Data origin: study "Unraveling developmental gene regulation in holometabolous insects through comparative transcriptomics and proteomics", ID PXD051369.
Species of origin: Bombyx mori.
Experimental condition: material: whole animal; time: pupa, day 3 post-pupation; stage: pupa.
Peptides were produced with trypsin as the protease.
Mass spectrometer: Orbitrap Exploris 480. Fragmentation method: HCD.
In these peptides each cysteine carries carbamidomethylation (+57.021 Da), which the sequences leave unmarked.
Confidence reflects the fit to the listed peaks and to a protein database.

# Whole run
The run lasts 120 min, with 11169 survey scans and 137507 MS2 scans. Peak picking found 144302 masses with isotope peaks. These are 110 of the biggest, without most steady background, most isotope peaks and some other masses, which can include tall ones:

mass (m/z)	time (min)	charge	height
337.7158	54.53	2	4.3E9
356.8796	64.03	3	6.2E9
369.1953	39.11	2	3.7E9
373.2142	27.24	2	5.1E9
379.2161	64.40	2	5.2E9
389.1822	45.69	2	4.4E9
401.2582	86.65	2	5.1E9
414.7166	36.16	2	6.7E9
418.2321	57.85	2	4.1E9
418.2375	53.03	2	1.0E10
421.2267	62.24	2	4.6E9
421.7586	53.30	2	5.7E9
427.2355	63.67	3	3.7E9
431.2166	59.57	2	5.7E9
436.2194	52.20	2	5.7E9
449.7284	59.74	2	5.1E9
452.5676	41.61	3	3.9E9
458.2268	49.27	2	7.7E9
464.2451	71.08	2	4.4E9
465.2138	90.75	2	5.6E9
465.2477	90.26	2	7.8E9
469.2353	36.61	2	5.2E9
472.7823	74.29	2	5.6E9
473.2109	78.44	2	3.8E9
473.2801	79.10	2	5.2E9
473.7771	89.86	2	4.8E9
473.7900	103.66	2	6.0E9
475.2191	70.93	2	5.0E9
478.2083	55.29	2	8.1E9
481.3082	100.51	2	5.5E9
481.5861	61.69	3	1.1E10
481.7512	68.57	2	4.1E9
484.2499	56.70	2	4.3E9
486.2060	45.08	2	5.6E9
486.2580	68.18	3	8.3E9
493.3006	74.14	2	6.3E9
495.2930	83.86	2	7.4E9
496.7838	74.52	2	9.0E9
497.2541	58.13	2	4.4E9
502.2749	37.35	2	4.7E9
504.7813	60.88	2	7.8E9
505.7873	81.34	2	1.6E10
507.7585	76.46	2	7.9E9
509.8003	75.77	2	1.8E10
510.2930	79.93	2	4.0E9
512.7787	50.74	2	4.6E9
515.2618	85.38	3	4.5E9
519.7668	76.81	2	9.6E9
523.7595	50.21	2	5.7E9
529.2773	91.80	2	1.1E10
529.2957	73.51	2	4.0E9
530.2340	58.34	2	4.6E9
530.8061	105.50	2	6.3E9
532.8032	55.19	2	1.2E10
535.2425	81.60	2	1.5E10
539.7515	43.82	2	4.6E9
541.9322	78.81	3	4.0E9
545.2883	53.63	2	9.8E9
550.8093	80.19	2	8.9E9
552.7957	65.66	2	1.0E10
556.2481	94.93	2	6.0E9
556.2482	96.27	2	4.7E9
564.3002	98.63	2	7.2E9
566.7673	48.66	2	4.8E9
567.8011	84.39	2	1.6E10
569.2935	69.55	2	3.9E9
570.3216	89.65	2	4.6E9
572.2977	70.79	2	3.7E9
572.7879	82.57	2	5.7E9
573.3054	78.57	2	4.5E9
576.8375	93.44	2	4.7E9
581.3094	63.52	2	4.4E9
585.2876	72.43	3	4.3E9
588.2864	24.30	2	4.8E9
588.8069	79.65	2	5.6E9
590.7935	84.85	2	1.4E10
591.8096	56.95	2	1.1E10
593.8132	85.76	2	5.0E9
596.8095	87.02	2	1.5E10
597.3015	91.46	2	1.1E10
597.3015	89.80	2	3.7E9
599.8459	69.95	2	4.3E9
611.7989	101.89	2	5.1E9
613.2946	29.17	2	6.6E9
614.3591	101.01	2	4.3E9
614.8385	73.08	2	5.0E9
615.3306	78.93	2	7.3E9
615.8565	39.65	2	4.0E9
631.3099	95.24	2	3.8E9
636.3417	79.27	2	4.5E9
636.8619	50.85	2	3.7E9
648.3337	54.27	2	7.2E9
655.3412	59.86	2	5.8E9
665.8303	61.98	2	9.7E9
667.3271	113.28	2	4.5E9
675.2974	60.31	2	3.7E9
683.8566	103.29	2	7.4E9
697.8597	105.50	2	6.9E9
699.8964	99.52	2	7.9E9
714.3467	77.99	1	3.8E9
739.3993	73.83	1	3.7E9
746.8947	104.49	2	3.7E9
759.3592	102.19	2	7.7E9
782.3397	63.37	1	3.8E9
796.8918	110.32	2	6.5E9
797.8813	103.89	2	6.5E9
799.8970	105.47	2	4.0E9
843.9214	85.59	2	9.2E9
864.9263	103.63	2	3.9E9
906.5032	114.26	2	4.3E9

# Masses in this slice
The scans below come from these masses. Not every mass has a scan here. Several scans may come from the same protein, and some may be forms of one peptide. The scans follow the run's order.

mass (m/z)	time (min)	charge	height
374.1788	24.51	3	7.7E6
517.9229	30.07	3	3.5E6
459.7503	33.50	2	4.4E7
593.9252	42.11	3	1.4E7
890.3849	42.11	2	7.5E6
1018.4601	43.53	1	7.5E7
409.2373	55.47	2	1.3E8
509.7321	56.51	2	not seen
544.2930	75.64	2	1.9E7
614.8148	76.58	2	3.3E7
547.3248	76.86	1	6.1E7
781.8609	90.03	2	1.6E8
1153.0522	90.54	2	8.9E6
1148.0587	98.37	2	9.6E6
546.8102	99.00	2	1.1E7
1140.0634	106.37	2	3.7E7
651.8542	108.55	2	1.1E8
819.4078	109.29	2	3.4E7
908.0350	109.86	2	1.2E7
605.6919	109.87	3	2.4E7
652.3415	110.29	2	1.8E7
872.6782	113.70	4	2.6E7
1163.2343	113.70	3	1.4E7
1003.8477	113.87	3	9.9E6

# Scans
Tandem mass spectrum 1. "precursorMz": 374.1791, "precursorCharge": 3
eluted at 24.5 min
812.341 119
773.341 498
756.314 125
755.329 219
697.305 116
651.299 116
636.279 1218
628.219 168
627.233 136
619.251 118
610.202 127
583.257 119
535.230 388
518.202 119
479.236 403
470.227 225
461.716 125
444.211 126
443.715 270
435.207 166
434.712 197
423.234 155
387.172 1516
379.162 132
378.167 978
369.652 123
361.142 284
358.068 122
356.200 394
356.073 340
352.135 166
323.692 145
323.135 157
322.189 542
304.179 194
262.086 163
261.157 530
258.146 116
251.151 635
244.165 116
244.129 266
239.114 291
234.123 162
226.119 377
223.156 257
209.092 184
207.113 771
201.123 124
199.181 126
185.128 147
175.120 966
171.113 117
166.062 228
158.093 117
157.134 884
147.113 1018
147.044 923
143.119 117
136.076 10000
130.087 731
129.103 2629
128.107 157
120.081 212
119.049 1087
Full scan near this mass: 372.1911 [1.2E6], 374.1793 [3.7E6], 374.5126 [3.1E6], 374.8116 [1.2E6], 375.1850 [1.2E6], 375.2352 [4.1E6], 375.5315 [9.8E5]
Plausible peptides:
  YALHTCNNK [very strong]
Peaks accounted for:
136.076  Imm-Y
129.103  y1-H2O+
387.172  y6++
636.279  y5+
147.113  y1+
378.167  y6-H2O++
157.134  internal AL-CO
207.113  a2+
130.087  y1-NH3+
251.151  internal LH
322.189  internal ALH
261.157  y2+
773.341  y6+
479.236  y8++
535.230  y4+
239.114  internal HT
443.715  y7++
244.129  y2-NH3+
223.156  internal LH-CO
470.227  y8-H2O++
755.329  y6-H2O+
434.712  y7-H2O++
262.086  internal TC
234.123  b4-H2O++
423.234  internal ALHT
185.128  internal AL
756.314  y6-NH3+
518.202  y4-NH3+
619.251  y5-NH3+

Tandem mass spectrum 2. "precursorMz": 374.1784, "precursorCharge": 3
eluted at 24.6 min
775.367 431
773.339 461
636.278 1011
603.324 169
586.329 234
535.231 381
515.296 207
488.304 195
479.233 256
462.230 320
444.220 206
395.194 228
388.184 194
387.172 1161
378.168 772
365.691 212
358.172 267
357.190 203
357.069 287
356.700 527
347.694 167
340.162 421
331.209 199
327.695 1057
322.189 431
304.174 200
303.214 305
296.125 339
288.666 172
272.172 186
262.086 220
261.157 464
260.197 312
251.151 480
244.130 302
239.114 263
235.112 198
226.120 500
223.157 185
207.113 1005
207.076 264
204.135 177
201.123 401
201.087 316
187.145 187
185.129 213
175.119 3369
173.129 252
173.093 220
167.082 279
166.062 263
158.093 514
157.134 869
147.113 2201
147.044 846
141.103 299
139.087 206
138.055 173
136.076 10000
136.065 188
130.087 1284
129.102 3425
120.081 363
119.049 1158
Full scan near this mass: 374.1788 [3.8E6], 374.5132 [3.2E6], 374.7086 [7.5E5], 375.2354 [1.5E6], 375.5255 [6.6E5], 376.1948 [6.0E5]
The same precursor as scan 1 and at about the same time. Recurring here: scan 1's y1+, y2+, y4+, y5+, y6+, y6++ and y8++.
Plausible peptides:
  YALHTCNNK [very strong]
Peaks accounted for:
136.076  Imm-Y
129.102  y1-H2O+
147.113  y1+
130.087  y1-NH3+
387.172  y6++
636.278  y5+
207.113  a2+
157.134  internal AL-CO
378.168  y6-H2O++
251.151  internal LH
261.157  y2+
773.339  y6+
322.189  internal ALH
535.231  y4+
244.130  y2-NH3+
358.172  y3-NH3+
239.114  internal HT
479.233  y8++
262.086  internal TC
185.129  internal AL
357.190  y3-H2O+
223.157  internal LH-CO

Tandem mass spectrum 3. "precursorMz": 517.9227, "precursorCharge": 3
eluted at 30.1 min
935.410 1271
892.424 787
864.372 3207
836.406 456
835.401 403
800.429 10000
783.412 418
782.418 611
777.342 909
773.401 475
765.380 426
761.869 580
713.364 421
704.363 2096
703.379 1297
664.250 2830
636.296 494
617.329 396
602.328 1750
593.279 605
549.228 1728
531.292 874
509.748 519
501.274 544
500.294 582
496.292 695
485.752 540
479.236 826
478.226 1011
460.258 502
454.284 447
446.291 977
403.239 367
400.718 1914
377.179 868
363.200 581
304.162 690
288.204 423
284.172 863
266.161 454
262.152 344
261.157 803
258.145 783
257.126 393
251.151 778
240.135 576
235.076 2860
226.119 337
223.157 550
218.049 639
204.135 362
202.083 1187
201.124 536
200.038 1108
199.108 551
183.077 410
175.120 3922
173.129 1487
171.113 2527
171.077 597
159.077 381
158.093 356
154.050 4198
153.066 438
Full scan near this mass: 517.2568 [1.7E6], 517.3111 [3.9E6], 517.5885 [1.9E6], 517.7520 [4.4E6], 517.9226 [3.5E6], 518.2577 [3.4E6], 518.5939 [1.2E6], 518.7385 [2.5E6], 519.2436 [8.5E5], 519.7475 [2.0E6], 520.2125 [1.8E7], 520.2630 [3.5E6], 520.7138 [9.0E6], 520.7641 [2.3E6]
Plausible peptides:
  HLNNNENNFAVHK isolated at M+1 [moderate]
Peaks accounted for:
284.172  y2+
479.236  b4+
251.151  b2+
593.279  b5+
223.157  a2+
266.161  y2-H2O+

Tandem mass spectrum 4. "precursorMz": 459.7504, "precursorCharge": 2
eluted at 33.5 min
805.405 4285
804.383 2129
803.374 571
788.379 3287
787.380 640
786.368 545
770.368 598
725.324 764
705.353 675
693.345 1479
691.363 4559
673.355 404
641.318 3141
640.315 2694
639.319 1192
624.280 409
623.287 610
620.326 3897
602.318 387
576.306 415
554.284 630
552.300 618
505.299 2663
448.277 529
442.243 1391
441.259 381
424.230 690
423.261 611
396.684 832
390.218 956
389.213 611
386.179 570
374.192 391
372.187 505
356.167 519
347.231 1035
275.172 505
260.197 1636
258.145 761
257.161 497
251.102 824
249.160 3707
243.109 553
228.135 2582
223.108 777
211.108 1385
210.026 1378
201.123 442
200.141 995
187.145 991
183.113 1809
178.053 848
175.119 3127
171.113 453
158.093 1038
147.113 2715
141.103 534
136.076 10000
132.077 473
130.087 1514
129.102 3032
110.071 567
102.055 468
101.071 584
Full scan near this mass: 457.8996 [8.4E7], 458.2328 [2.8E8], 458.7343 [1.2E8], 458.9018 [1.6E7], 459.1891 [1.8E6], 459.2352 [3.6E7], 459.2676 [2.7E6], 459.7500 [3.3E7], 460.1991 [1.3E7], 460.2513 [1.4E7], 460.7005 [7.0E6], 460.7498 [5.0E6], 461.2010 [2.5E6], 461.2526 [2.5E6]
Plausible peptides:
  INAN[Deamidated]GTSLK [very strong]
Peaks accounted for:
691.363  y7+
805.405  y8+
620.326  y6+
788.379  y8-NH3+
129.102  y1-H2O+
147.113  y1+
505.299  y5+
228.135  b2+
260.197  y2+
130.087  y1-NH3+
211.108  b2-NH3+
347.231  y3+
200.141  a2+
448.277  y4+
673.355  y7-H2O+
602.318  y6-H2O+

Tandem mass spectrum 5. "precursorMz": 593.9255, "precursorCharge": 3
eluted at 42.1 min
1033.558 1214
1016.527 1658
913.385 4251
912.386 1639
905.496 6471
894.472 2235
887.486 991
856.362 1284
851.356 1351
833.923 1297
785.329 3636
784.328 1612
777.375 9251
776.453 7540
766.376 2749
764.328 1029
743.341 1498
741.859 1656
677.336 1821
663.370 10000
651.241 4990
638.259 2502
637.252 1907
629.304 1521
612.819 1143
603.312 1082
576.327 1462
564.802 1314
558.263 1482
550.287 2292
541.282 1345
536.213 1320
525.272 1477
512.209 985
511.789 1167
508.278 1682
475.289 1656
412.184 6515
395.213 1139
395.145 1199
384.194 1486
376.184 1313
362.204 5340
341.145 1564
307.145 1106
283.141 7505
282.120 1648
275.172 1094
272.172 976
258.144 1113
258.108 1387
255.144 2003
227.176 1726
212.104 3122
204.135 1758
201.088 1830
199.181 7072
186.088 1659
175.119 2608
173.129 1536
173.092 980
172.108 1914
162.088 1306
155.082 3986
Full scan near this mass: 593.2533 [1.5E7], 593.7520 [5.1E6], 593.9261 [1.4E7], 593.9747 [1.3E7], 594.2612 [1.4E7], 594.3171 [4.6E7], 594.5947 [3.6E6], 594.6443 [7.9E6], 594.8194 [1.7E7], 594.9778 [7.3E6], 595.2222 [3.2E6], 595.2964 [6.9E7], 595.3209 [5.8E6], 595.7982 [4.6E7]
Plausible peptides:
  SGHLYANADSIDDNCK [strong]
Peaks accounted for:
651.241  y5+
282.120  b3+
912.386  b9-NH3+
629.304  b6+
743.341  b7+
558.263  b5+
851.356  y7+
536.213  y4+
307.145  y2+
764.328  y6+

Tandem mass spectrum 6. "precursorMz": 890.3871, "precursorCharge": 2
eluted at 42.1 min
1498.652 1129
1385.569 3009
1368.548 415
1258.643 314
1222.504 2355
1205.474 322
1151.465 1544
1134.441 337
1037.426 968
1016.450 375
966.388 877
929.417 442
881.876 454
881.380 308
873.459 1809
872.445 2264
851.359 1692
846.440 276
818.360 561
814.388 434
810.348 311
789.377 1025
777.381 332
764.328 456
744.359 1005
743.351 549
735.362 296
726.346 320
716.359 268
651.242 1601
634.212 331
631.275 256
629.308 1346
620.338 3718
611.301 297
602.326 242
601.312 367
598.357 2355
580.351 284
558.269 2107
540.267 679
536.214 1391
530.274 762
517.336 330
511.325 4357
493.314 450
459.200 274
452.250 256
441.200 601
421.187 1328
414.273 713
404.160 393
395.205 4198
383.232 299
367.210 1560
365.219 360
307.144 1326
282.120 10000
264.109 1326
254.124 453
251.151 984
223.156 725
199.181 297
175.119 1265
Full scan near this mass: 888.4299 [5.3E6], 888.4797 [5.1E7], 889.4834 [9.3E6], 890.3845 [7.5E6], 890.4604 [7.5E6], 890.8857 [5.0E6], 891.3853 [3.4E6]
Same neutral mass as scan 5, in a different charge state and at about the same time. Recurring here: that scan's b5+, b6+, b7+, y2+, y4+, y5+, y6+ and y7+.
Plausible peptides:
  SGHLYANADSIDDNCK [very strong]
Peaks accounted for:
282.120  b3+
395.205  b4+
1385.569  y12+
1222.504  y11+
558.269  b5+
851.359  y7+
651.242  y5+
367.210  a4+
1151.465  y10+
536.214  y4+
629.308  b6+
421.187  y3+
264.109  b3-H2O+
307.144  y2+
1498.652  y13+
251.151  internal HL
1037.426  y9+
966.388  y8+
530.274  a5+
223.156  internal HL-CO
818.360  y14++
743.351  b7+
764.328  y6+
881.876  precursor-NH3++
254.124  a3+
929.417  b9+
814.388  b8+
1368.548  y12-NH3+
404.160  y3-NH3+
1016.450  b10+
601.312  a6+
1134.441  y10-NH3+
634.212  y5-NH3+
1205.474  y11-NH3+
881.380  precursor-H2O++
611.301  b6-H2O+

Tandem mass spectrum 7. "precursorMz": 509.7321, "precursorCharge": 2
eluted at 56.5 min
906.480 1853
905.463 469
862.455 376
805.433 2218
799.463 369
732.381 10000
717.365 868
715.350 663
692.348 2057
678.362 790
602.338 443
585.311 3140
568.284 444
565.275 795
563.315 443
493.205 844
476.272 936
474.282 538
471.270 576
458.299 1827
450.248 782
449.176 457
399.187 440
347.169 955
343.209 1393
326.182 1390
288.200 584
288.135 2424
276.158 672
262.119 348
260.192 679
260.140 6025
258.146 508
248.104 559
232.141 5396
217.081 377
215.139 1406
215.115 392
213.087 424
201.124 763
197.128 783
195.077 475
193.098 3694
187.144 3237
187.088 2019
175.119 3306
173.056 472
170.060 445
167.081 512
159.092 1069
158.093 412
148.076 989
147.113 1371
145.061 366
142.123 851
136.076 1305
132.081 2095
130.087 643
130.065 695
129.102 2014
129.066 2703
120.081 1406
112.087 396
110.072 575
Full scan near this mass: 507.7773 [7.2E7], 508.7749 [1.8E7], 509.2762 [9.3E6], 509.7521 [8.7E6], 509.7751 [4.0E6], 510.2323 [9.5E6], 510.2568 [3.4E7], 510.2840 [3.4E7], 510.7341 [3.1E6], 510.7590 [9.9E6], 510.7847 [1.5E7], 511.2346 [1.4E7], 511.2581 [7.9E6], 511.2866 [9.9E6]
Plausible peptides:
  DGEDQWIR [strong]
Peaks accounted for:
175.119  y1+
585.311  y4-NH3+
159.092  Imm-W
717.365  y5+
288.200  y2+
474.282  y3+
173.056  b2+
602.338  y4+
158.093  y1-NH3+
112.087  Imm-R-NH3
145.061  a2+

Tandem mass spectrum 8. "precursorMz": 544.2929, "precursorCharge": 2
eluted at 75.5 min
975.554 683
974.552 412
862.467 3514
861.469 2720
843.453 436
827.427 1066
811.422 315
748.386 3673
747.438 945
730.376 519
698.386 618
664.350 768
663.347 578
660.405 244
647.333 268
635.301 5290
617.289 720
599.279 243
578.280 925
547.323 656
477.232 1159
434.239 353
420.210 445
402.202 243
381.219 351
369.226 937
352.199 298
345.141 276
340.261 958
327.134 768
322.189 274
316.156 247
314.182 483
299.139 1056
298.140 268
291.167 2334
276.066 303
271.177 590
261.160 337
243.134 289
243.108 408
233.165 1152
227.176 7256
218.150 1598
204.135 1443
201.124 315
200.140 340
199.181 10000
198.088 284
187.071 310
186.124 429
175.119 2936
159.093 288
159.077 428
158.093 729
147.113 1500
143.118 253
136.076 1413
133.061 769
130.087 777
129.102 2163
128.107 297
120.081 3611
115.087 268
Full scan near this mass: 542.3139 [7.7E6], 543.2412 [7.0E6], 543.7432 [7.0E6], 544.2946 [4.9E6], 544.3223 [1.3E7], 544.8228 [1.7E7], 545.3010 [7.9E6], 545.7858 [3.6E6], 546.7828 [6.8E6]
Plausible peptides:
  FLESLEPPR [moderate]
Peaks accounted for:
120.081  Imm-F
175.119  y1+
477.232  b4+
233.165  a2+
827.427  y7+
369.226  y3+
158.093  y1-NH3+
698.386  y6+
261.160  b2+
352.199  y3-NH3+

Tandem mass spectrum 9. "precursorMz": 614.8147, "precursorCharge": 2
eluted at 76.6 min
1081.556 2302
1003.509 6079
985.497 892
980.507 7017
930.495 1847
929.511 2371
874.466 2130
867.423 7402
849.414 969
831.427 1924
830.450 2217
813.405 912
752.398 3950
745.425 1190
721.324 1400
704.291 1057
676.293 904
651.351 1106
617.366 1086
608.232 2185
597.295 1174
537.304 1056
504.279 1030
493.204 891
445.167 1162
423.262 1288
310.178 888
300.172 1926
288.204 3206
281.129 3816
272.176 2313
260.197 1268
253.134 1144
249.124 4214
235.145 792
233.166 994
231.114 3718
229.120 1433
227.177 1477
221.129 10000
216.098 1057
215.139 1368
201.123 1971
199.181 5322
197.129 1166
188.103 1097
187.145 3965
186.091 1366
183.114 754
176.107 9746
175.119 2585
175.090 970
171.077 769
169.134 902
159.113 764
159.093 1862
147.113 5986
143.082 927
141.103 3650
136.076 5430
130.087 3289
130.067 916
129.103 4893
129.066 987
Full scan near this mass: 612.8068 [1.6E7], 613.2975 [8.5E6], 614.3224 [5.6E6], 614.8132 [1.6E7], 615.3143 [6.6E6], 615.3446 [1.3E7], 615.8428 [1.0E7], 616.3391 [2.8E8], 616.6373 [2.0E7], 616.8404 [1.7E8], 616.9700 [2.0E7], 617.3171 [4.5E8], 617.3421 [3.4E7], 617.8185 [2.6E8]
Plausible peptides:
  FTLDTNNYIK [very strong]
Peaks accounted for:
221.129  a2+
867.423  y7+
980.507  y8+
147.113  y1+
136.076  Imm-Y
129.103  y1-H2O+
249.124  b2+
752.398  y6+
231.114  b2-H2O+
130.087  y1-NH3+
1081.556  y9+
423.262  y3+
260.197  y2+
445.167  internal DTNN
651.351  y5+
537.304  y4+
849.414  y7-H2O+
493.204  internal TNNY

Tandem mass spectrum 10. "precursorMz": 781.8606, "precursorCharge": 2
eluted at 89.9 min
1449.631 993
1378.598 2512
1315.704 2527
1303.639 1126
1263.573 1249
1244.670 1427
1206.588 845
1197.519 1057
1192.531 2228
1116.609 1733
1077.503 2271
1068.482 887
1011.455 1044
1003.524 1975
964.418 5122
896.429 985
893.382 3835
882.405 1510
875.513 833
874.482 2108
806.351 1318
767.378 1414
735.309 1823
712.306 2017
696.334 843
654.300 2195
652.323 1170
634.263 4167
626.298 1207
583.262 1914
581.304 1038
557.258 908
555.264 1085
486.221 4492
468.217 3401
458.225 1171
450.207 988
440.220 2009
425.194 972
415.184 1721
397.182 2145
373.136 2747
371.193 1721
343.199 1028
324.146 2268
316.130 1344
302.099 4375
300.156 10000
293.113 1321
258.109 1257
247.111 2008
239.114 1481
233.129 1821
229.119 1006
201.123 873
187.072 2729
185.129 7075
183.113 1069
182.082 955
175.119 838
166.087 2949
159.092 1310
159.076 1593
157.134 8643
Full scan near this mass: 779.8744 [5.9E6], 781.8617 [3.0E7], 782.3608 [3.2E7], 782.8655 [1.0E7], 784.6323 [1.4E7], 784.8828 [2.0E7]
Plausible peptides:
  LADADLASATHWEY [very strong]
Peaks accounted for:
300.156  b3+
157.134  a2+
185.129  b2+
964.418  y8+
486.221  b5+
302.099  internal DAD
634.263  y4+
893.382  y7+
373.136  internal ADAD
187.072  internal AD
1378.598  y12+
1077.503  y9+
324.146  internal HW
1192.531  y10+
397.182  internal SATH
735.309  y5+
371.193  b4+
415.184  internal DADL
159.076  internal AS
239.114  internal TH
316.130  internal WE
293.113  y2-H2O+
806.351  y6+
159.092  Imm-W
258.109  internal ADA
1263.573  y11+
458.225  a5+
343.199  a4+
229.119  internal DL
1449.631  y13+
425.194  internal THW
182.082  y1+
201.123  internal DL-CO
Likely also present: VM[Oxidation]AGALEGEIFVGPR/2 at m/z 781.41, with y1+ 175.119, b2+ 247.111, y8+ 874.482, y9+ 1003.524, y10+ 1116.609, y12+ 1244.670, y13+ 1315.704

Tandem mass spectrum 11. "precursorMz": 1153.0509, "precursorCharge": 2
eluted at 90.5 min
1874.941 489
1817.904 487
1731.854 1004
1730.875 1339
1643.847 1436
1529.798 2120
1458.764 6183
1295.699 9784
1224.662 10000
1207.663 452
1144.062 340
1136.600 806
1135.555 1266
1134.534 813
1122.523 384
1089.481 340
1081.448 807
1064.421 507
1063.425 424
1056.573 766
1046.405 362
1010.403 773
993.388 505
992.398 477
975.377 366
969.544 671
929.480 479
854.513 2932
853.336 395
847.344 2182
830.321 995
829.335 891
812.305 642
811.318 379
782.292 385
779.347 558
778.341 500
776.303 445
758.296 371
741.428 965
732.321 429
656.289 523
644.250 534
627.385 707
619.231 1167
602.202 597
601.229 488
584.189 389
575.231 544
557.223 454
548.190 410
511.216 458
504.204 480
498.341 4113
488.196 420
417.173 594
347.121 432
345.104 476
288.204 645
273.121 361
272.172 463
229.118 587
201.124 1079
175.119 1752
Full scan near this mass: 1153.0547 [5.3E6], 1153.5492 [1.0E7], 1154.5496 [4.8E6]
Plausible peptides: no reliable match

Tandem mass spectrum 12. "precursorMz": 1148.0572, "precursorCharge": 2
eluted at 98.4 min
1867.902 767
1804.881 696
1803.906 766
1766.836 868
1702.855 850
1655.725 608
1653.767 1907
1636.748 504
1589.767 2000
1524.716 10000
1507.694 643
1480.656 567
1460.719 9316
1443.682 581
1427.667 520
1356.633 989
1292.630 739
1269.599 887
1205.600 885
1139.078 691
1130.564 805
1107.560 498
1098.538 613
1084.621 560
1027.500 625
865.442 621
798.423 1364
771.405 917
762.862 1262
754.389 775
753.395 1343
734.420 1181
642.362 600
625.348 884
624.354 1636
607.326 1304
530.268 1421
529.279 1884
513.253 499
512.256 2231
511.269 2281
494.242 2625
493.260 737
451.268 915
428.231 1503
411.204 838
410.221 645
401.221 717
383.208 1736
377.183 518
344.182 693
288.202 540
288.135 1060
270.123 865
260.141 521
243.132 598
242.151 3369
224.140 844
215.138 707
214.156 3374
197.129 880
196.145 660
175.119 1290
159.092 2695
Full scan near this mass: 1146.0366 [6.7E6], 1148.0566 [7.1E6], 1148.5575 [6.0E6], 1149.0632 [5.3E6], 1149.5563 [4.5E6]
Plausible peptides:
  QIWTLEPASGNANDSM[Oxidation]IYLR [very strong]
Peaks accounted for:
1524.716  y14+
1460.719  y14-CH4SO+
214.156  a2+
242.151  b2+
159.092  Imm-W
511.269  b4-H2O+
512.256  b4-NH3+
1589.767  y15-CH4SO+
1653.767  y15+
529.279  b4+
383.208  internal IWT-H2O
624.354  b5-H2O+
428.231  b3+
798.423  y6+
753.395  b6-H2O+
175.119  y1+
762.862  y14++
734.420  y6-CH4SO+
288.135  internal WT
1356.633  y12+
771.405  b6+
451.268  y3+
1269.599  y11+
1205.600  y11-CH4SO+
197.129  internal TL-H2O
1766.836  y16+
270.123  internal WT-H2O
1702.855  y16-CH4SO+
224.140  b2-H2O+
411.204  b3-NH3+
754.389  b6-NH3+
1867.902  y17+
1292.630  y12-CH4SO+
401.221  internal IWT
215.138  internal TL
344.182  internal TLE
410.221  b3-H2O+
1507.694  y14-NH3+
1027.500  y8+
1098.538  y9+
642.362  b5+
1480.656  b14-NH3+
288.202  y2+
260.141  internal WT-CO
1427.667  y13+
1636.748  y15-NH3+

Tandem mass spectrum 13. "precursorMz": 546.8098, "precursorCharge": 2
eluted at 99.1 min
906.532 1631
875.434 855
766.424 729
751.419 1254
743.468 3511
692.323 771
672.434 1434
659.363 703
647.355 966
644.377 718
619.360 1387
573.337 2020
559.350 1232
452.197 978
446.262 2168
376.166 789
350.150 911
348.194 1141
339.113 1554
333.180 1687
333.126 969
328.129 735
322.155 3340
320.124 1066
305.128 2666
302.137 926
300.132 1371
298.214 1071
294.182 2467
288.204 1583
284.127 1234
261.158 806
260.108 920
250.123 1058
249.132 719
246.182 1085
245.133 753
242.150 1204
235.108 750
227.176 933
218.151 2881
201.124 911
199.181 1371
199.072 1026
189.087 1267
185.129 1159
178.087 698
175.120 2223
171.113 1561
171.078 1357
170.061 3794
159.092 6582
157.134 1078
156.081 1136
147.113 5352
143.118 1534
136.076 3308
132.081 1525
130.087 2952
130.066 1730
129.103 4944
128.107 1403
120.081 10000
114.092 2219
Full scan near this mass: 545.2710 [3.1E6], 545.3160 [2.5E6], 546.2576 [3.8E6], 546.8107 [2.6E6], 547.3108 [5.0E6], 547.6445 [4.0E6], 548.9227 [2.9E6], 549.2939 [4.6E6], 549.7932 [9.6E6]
Plausible peptides:
  WYALILDAK [very strong]
Peaks accounted for:
159.092  Imm-W
147.113  y1+
129.103  y1-H2O+
743.468  y7+
322.155  a2+
136.076  Imm-Y
130.087  y1-NH3+
218.151  y2+
446.262  y4+
333.180  y3+
906.532  y8+
672.434  y6+
619.360  a5+
559.350  y5+
348.194  internal YAL
298.214  internal ALI
647.355  b5+
201.124  y2-NH3+
350.150  b2+

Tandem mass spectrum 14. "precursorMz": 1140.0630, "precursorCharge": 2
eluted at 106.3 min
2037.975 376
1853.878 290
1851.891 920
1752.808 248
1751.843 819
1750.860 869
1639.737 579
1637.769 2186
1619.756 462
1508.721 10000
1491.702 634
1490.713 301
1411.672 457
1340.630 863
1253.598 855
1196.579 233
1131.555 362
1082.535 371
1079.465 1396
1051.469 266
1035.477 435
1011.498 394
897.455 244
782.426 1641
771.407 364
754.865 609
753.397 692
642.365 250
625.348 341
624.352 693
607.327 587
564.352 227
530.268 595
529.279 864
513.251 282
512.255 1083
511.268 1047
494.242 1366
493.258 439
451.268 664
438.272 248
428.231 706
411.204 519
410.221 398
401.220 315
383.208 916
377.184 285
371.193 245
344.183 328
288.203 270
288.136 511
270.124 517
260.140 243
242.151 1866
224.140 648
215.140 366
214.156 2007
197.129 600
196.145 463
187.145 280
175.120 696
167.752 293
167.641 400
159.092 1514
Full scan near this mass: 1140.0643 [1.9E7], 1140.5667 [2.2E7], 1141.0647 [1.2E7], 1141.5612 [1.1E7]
Relative to scan 12, this peptide measures about 15.99 Da lighter. The peaks in common include that scan's b2+, b3+, b4+, b5+, b6+, y1+, y2+ and y3+. Moved by the same mass: that scan's y6+ to 782.426, y8+ to 1011.498, y9+ to 1082.535, y11+ to 1253.598, y12+ to 1340.630.
Plausible peptides:
  QIWTLEPASGNANDSMIYLR [very strong]
Peaks accounted for:
1508.721  y14+
1637.769  y15+
214.156  a2+
242.151  b2+
782.426  y6+
159.092  Imm-W
512.255  b4-NH3+
511.268  b4-H2O+
1851.891  y17+
383.208  internal IWT-H2O
1750.860  y16+
529.279  b4+
1340.630  y12+
1253.598  y11+
428.231  b3+
175.120  y1+
624.352  b5-H2O+
753.397  b6-H2O+
451.268  y3+
224.140  b2-H2O+
1491.702  y14-NH3+
754.865  y14++
197.129  internal TL-H2O
411.204  b3-NH3+
270.124  internal WT-H2O
288.136  internal WT
1619.756  y15-H2O+
1411.672  y13+
410.221  b3-H2O+
1011.498  y8+
2037.975  y18+
1082.535  y9+
215.140  internal TL
771.407  b6+
1131.555  precursor-NH3++
344.183  internal TLE
401.220  internal IWT
1490.713  y14-H2O+
187.145  internal TL-CO
288.203  y2+
642.365  b5+
897.455  y7+
260.140  internal WT-CO
1196.579  y10+
564.352  y4+

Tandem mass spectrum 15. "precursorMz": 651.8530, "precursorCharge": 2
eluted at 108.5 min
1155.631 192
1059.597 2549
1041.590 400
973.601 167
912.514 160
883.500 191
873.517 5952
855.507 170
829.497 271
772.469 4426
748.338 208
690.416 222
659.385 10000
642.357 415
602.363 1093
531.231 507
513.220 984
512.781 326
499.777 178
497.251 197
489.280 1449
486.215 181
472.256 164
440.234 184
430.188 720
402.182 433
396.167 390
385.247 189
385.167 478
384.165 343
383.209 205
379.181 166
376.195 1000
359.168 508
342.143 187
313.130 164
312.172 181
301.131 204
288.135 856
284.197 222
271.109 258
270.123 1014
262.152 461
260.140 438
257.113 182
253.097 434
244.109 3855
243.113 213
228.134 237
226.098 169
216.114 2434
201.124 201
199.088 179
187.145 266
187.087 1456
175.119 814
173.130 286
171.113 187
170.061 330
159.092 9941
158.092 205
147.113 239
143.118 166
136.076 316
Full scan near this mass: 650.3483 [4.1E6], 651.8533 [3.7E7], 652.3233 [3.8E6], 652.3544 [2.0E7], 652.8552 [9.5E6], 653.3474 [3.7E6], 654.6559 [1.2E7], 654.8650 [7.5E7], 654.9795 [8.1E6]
Plausible peptides:
  GWWTIGLINSR [very strong]
Peaks accounted for:
659.385  y6+
159.092  Imm-W
873.517  y8+
772.469  y7+
244.109  b2+
1059.597  y9+
216.114  a2+
489.280  y4+
602.363  y5+
270.123  internal WT-H2O
376.195  y3+
513.220  b4-H2O+
288.135  internal WT
175.119  y1+
430.188  b3+
359.168  y3-NH3+
262.152  y2+
260.140  internal WT-CO
642.357  y6-NH3+
1041.590  y9-H2O+
228.134  internal IN
284.197  internal IGL
158.092  y1-NH3+
385.247  internal TIGL
171.113  internal IG
855.507  y8-H2O+
226.098  b2-H2O+
143.118  internal IG-CO
472.256  y4-NH3+

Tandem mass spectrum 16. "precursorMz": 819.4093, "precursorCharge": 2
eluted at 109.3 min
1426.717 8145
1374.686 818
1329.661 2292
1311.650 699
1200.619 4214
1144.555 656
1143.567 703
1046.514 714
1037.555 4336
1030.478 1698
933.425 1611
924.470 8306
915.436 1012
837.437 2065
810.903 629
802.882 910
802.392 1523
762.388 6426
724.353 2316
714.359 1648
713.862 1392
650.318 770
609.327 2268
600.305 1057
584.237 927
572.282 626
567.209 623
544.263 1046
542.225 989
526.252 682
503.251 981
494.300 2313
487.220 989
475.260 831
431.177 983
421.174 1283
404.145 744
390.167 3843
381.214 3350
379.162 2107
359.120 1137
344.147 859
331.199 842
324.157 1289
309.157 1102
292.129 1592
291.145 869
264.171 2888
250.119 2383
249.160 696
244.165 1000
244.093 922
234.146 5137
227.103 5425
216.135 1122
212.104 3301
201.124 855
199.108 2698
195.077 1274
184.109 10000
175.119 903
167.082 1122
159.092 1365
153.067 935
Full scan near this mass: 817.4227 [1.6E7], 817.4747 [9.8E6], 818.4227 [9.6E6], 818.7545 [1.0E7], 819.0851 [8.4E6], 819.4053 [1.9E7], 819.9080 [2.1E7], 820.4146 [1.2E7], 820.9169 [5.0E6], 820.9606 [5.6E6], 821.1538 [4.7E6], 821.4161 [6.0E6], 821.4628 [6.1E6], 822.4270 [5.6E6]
Plausible peptides:
  NPPEYISLDDLFSK [very strong]
Peaks accounted for:
184.109  a2+
924.470  y8+
1426.717  y12+
762.388  y13++
227.103  internal PE
234.146  y2+
1037.555  y9+
1200.619  y10+
390.167  internal PEY
381.214  y3+
212.104  b2+
199.108  internal PE-CO
724.353  y6+
494.300  y4+
1329.661  y11+
609.327  y5+
837.437  y7+
714.359  y12++ isotope
292.129  b3-NH3+
713.862  y12++
324.157  internal PPE
421.174  b4-NH3+
195.077  b2-NH3+
216.135  y2-H2O+
309.157  b3+
600.305  internal PPEYI
487.220  internal PPEY
431.177  internal SLDD
503.251  internal PEYI
584.237  b5-NH3+
291.145  b3-H2O+
344.147  internal LDD
201.124  internal IS
1311.650  y11-H2O+
810.903  precursor-NH3++

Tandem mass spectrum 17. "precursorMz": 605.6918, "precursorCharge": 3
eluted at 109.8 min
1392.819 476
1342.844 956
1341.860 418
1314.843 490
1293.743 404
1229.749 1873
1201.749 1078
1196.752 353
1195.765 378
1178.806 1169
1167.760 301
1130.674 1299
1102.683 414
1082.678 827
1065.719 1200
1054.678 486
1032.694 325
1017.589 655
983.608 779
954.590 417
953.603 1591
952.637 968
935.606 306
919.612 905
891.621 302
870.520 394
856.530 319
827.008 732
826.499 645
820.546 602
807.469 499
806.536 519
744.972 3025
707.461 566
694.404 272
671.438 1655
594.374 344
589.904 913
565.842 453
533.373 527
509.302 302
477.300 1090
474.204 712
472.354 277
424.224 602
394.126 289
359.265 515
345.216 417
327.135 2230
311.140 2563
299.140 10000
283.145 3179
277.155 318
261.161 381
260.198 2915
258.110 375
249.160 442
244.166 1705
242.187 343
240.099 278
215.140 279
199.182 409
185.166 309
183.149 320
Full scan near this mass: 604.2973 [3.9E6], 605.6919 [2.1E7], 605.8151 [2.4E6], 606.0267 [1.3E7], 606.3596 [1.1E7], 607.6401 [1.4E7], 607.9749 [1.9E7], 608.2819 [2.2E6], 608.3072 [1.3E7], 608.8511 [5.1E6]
Plausible peptides:
  YYFYLINRPILVLK [very strong]
Peaks accounted for:
299.140  a2+
283.145  internal YF-CO
744.972  y12++
260.198  y2+
311.140  internal YF
327.135  b2+
671.438  y11++
1065.719  y9+
1178.806  y10+
952.637  y8+
589.904  y10++
474.204  b3+
826.499  y13++
424.224  internal FYL
359.265  y3+
249.160  internal YL-CO
1341.860  y11+
242.187  y2-H2O+
277.155  internal YL
935.606  y8-NH3+
472.354  y4+

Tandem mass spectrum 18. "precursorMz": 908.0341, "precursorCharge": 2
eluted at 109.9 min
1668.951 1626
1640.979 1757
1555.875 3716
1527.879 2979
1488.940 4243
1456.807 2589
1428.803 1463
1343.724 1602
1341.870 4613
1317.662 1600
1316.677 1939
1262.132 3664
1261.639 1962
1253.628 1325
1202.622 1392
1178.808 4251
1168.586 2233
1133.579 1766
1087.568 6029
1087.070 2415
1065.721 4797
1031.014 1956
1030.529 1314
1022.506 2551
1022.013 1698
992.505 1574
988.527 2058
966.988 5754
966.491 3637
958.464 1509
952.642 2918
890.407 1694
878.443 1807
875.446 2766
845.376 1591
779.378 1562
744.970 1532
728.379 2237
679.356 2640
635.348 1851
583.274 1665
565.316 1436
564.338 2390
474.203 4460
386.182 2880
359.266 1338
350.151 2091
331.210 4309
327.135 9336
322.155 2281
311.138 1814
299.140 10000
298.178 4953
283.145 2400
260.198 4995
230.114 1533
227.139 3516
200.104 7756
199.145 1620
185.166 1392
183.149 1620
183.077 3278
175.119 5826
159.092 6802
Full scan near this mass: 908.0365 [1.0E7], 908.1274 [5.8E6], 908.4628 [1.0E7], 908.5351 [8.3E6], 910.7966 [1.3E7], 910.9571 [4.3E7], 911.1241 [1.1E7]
The same neutral mass as scan 17, in a different charge state and at about the same time. Recurring here: scan 17's b3+, y2+, y3+, y8+, y9+, y10+, y11+ and y12++.
Plausible peptides:
  YYFYLINRPILVLK [very strong]
Peaks accounted for:
299.140  a2+
327.135  b2+
260.198  y2+
1065.721  y9+
1341.870  y11+
474.203  b3+
1178.808  y10+
1488.940  y12+
1555.875  b12+
1527.879  a12+
952.642  y8+
1456.807  b11+
1133.579  b8+
1668.951  b13+
1343.724  b10+
744.970  y12++
1428.803  a11+
359.266  y3+

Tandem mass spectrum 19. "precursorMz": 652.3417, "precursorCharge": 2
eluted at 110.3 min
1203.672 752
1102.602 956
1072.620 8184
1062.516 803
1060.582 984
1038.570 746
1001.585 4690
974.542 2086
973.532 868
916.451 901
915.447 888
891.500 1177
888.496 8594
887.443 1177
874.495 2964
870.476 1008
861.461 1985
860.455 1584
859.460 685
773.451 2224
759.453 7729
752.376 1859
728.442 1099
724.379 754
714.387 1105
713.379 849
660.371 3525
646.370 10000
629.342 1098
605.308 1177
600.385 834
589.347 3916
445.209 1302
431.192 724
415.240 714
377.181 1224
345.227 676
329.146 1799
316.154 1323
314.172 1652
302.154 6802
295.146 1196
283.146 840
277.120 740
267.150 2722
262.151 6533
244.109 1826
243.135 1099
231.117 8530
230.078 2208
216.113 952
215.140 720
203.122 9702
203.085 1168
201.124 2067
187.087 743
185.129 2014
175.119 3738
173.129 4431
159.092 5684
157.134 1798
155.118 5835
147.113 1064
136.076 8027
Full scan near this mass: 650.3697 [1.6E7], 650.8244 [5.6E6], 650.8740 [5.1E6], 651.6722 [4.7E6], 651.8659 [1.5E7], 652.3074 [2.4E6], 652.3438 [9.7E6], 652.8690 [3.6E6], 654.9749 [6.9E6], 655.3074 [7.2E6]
Against scan 15, the neutral mass is about 0.98 Da heavier. Shared peaks include scan 15's b2+, y1+ and y2+. Moved by the same mass: that scan's y3+ to 377.181, y6+ to 660.371, y7+ to 773.451, y8+ to 874.495, y9+ to 1060.582.
Plausible peptides:
  GWWTIGLIN[Deamidated]SR [very strong]
Peaks accounted for:
262.151  y2+
159.092  Imm-W
175.119  y1+
660.371  y6+
874.495  y8+
773.451  y7+
244.109  b2+
377.181  y3+
1060.582  y9+
216.113  a2+

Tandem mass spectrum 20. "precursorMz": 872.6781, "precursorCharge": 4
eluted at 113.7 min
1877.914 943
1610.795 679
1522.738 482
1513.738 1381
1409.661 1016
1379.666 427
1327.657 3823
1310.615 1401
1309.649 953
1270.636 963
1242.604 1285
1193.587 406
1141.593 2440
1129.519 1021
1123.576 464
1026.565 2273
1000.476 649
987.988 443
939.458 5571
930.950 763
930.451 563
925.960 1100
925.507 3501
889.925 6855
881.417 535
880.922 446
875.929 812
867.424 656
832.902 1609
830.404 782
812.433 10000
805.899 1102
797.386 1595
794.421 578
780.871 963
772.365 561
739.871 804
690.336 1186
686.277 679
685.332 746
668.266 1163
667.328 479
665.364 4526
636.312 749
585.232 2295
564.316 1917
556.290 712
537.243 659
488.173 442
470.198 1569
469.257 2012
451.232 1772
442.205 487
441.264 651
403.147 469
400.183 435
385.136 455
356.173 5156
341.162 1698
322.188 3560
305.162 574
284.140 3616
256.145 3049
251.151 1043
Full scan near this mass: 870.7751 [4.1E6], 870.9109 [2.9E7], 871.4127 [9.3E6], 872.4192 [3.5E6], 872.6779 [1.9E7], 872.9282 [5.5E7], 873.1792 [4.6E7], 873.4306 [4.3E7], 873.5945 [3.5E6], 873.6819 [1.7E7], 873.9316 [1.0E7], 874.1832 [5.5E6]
Plausible peptides:
  FAHLSESLDEIHVDANVPWGEDTLFTLEFR [very strong]
Peaks accounted for:
812.433  y6+
889.925  b16++
939.458  b17++
356.173  b3+
665.364  y5+
1327.657  y11+
284.140  internal PW
322.188  y2+
256.145  internal PW-CO
1141.593  y9+
585.232  internal PWGED
1026.565  y8+
469.257  b4+
564.316  y4+
451.232  y3+
341.162  internal PWG
832.902  b15++
797.386  b14++
1513.738  y12+
1242.604  b11+
690.336  b12++
805.899  y13++
251.151  internal HL
1129.519  b10+
1270.636  y10+
1309.649  y11-H2O+
1877.914  b17+
739.871  b13++
930.950  b17-NH3++
685.332  b6+
556.290  b5+
686.277  internal PWGEDT
1610.795  y13+
441.264  a4+
1000.476  b9+
794.421  y6-H2O+
305.162  y2-NH3+
930.451  b17-H2O++
772.365  b7+
881.417  b16-NH3++
667.328  b6-H2O+
403.147  internal GEDT
1123.576  y9-H2O+
880.922  b16-H2O++
987.988  b18++
400.183  internal VDAN
1379.666  b12+

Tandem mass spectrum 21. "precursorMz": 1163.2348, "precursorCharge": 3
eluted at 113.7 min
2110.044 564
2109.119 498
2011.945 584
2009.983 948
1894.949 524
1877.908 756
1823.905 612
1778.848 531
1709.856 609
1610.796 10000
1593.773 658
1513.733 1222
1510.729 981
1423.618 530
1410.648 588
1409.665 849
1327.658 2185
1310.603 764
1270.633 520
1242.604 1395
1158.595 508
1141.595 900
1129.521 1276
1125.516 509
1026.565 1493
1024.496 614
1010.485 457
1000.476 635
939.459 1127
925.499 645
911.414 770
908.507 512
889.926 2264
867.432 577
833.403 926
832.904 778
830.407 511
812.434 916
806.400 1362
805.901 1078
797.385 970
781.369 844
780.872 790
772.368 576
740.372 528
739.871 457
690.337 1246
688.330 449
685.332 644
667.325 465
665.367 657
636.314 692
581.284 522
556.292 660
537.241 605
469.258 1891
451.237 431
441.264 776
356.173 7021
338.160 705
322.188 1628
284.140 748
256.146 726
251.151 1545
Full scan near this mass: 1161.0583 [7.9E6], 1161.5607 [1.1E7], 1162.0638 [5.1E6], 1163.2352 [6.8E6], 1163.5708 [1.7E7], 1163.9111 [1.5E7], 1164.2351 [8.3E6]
The same neutral mass as scan 20, in a different charge state and at about the same time. Recurring here: scan 20's y6+, y8+, y9+, y10+, y11+, y12+, y13+ and y13++.
Plausible peptides:
  FAHLSESLDEIHVDANVPWGEDTLFTLEFR [very strong]
Peaks accounted for:
1610.796  y13+
356.173  b3+
889.926  b16++
1327.658  y11+
469.258  b4+
322.188  y2+
251.151  internal HL
1026.565  y8+
1242.604  b11+
806.400  y13++ isotope
1129.521  b10+
690.337  b12++
1513.733  y12+
939.459  b17++
805.901  y13++
1510.729  b27-NH3++
797.385  b14++
2009.983  y17+
833.403  b15++ isotope
812.434  y6+
1141.595  y9+
832.904  b15++
441.264  a4+
1877.908  b17+
284.140  internal PW
256.146  internal PW-CO
338.160  b3-H2O+
556.292  b5+
1593.773  b14+
665.367  y5+
685.332  b6+
1000.476  b9+
1823.905  y15+
1709.856  y14+
867.432  b8-H2O+
772.368  b7+
1778.848  b16+
740.372  b13++ isotope
1894.949  y16+
1270.633  y10+
667.325  b6-H2O+
739.871  b13++
451.237  y3+

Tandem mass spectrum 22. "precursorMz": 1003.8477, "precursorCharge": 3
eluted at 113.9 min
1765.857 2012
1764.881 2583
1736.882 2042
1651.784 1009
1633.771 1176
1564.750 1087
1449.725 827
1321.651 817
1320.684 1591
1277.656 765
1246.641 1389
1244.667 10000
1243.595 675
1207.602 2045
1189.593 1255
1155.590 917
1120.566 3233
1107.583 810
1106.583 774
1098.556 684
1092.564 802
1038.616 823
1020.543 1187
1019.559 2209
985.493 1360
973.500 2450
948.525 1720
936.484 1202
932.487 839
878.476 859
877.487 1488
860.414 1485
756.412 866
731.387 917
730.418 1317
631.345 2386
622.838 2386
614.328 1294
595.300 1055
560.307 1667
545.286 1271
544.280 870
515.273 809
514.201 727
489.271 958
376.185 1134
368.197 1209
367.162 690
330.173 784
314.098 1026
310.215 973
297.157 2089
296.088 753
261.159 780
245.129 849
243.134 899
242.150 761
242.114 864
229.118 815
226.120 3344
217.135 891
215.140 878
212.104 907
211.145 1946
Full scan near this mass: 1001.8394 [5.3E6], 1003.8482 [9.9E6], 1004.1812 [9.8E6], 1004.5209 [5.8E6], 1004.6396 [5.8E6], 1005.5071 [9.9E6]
Plausible peptides:
  STAVTRDELFSLEDSLPQAAFVAALNDK isolated at M+1 [very strong]
Peaks accounted for:
1244.667  y12+
226.120  internal PQ
1120.566  b10+
1764.881  b16+
973.500  b9+
622.838  y12++
631.345  y6+
1019.559  y10+
297.157  internal PQA
1207.602  b11+
1736.882  a16+
211.145  internal LP
948.525  y9+
560.307  y5+
1320.684  b12+
877.487  y8+
860.414  b8+
730.418  y7+
614.328  y12-NH3++
1189.593  b22++
368.197  internal PQAA
936.484  y18-NH3++
1633.771  b15-H2O+
376.185  y3+
1564.750  b14+
595.300  b11-H2O++
1651.784  b15+
489.271  y4+
243.134  internal EL
215.140  internal EL-CO
242.114  b3-H2O+
1449.725  b13+
261.159  internal LF
242.150  internal VAA

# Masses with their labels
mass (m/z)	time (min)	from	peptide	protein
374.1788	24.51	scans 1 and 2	YALHTCNNK	Fascin (A0A8R2M300)
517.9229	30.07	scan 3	HLNNNENNFAVHK isolated at M+1 (uncertain)	Regulator of microtubule dynamics protein 1 (A0A8R2AKU4), if the peptide is right
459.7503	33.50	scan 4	INAN[Deamidated]GTSLK	Fascin (A0A8R2M300)
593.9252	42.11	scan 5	SGHLYANADSIDDNCK	Fascin (A0A8R2M300)
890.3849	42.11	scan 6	SGHLYANADSIDDNCK	Fascin (A0A8R2M300)
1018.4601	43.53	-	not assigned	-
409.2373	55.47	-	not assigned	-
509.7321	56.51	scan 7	DGEDQWIR	Acireductone dioxygenase (A0A8R1WIA3)
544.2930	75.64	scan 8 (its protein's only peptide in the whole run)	FLESLEPPR (uncertain)	Large ribosomal subunit protein mL45 (A0A8R2ALS7), if the peptide is right (rests on one peptide)
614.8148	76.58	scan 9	FTLDTNNYIK	Acireductone dioxygenase (A0A8R1WIA3)
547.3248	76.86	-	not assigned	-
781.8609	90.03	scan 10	LADADLASATHWEY	Fascin (A0A8R2M300)
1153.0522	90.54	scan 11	not assigned	-
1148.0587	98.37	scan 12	QIWTLEPASGNANDSM[Oxidation]IYLR	Fascin (A0A8R2M300)
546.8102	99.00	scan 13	WYALILDAK	Regulator of microtubule dynamics protein 1 (A0A8R2AKU4)
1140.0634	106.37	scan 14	QIWTLEPASGNANDSMIYLR	Fascin (A0A8R2M300)
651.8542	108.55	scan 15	GWWTIGLINSR	Fascin (A0A8R2M300)
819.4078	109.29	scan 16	NPPEYISLDDLFSK	Acireductone dioxygenase (A0A8R1WIA3)
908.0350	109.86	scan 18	YYFYLINRPILVLK	Fascin (A0A8R2M300)
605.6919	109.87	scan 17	YYFYLINRPILVLK	Fascin (A0A8R2M300)
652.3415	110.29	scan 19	GWWTIGLIN[Deamidated]SR	Fascin (A0A8R2M300)
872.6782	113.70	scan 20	FAHLSESLDEIHVDANVPWGEDTLFTLEFR	Fascin (A0A8R2M300)
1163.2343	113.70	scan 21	FAHLSESLDEIHVDANVPWGEDTLFTLEFR	Fascin (A0A8R2M300)
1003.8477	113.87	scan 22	STAVTRDELFSLEDSLPQAAFVAALNDK isolated at M+1	Fascin (A0A8R2M300)

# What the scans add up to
- Scans 1, 2, 4, 5, 6, 10, 12, 14, 15, 17, 18, 19, 20, 21 and 22: 9 peptides of Fascin (A0A8R2M300). These scans cover residues 23-33, 46-54, 57-76, 167-196, 203-211, 261-288, 378-407 and 498-511 of its 511 residues.
- Scans 7, 9 and 16: 3 peptides of Acireductone dioxygenase (101740178, A0A8R1WIA3). These scans cover residues 21-34, 110-117 and 136-145 of its 184 residues.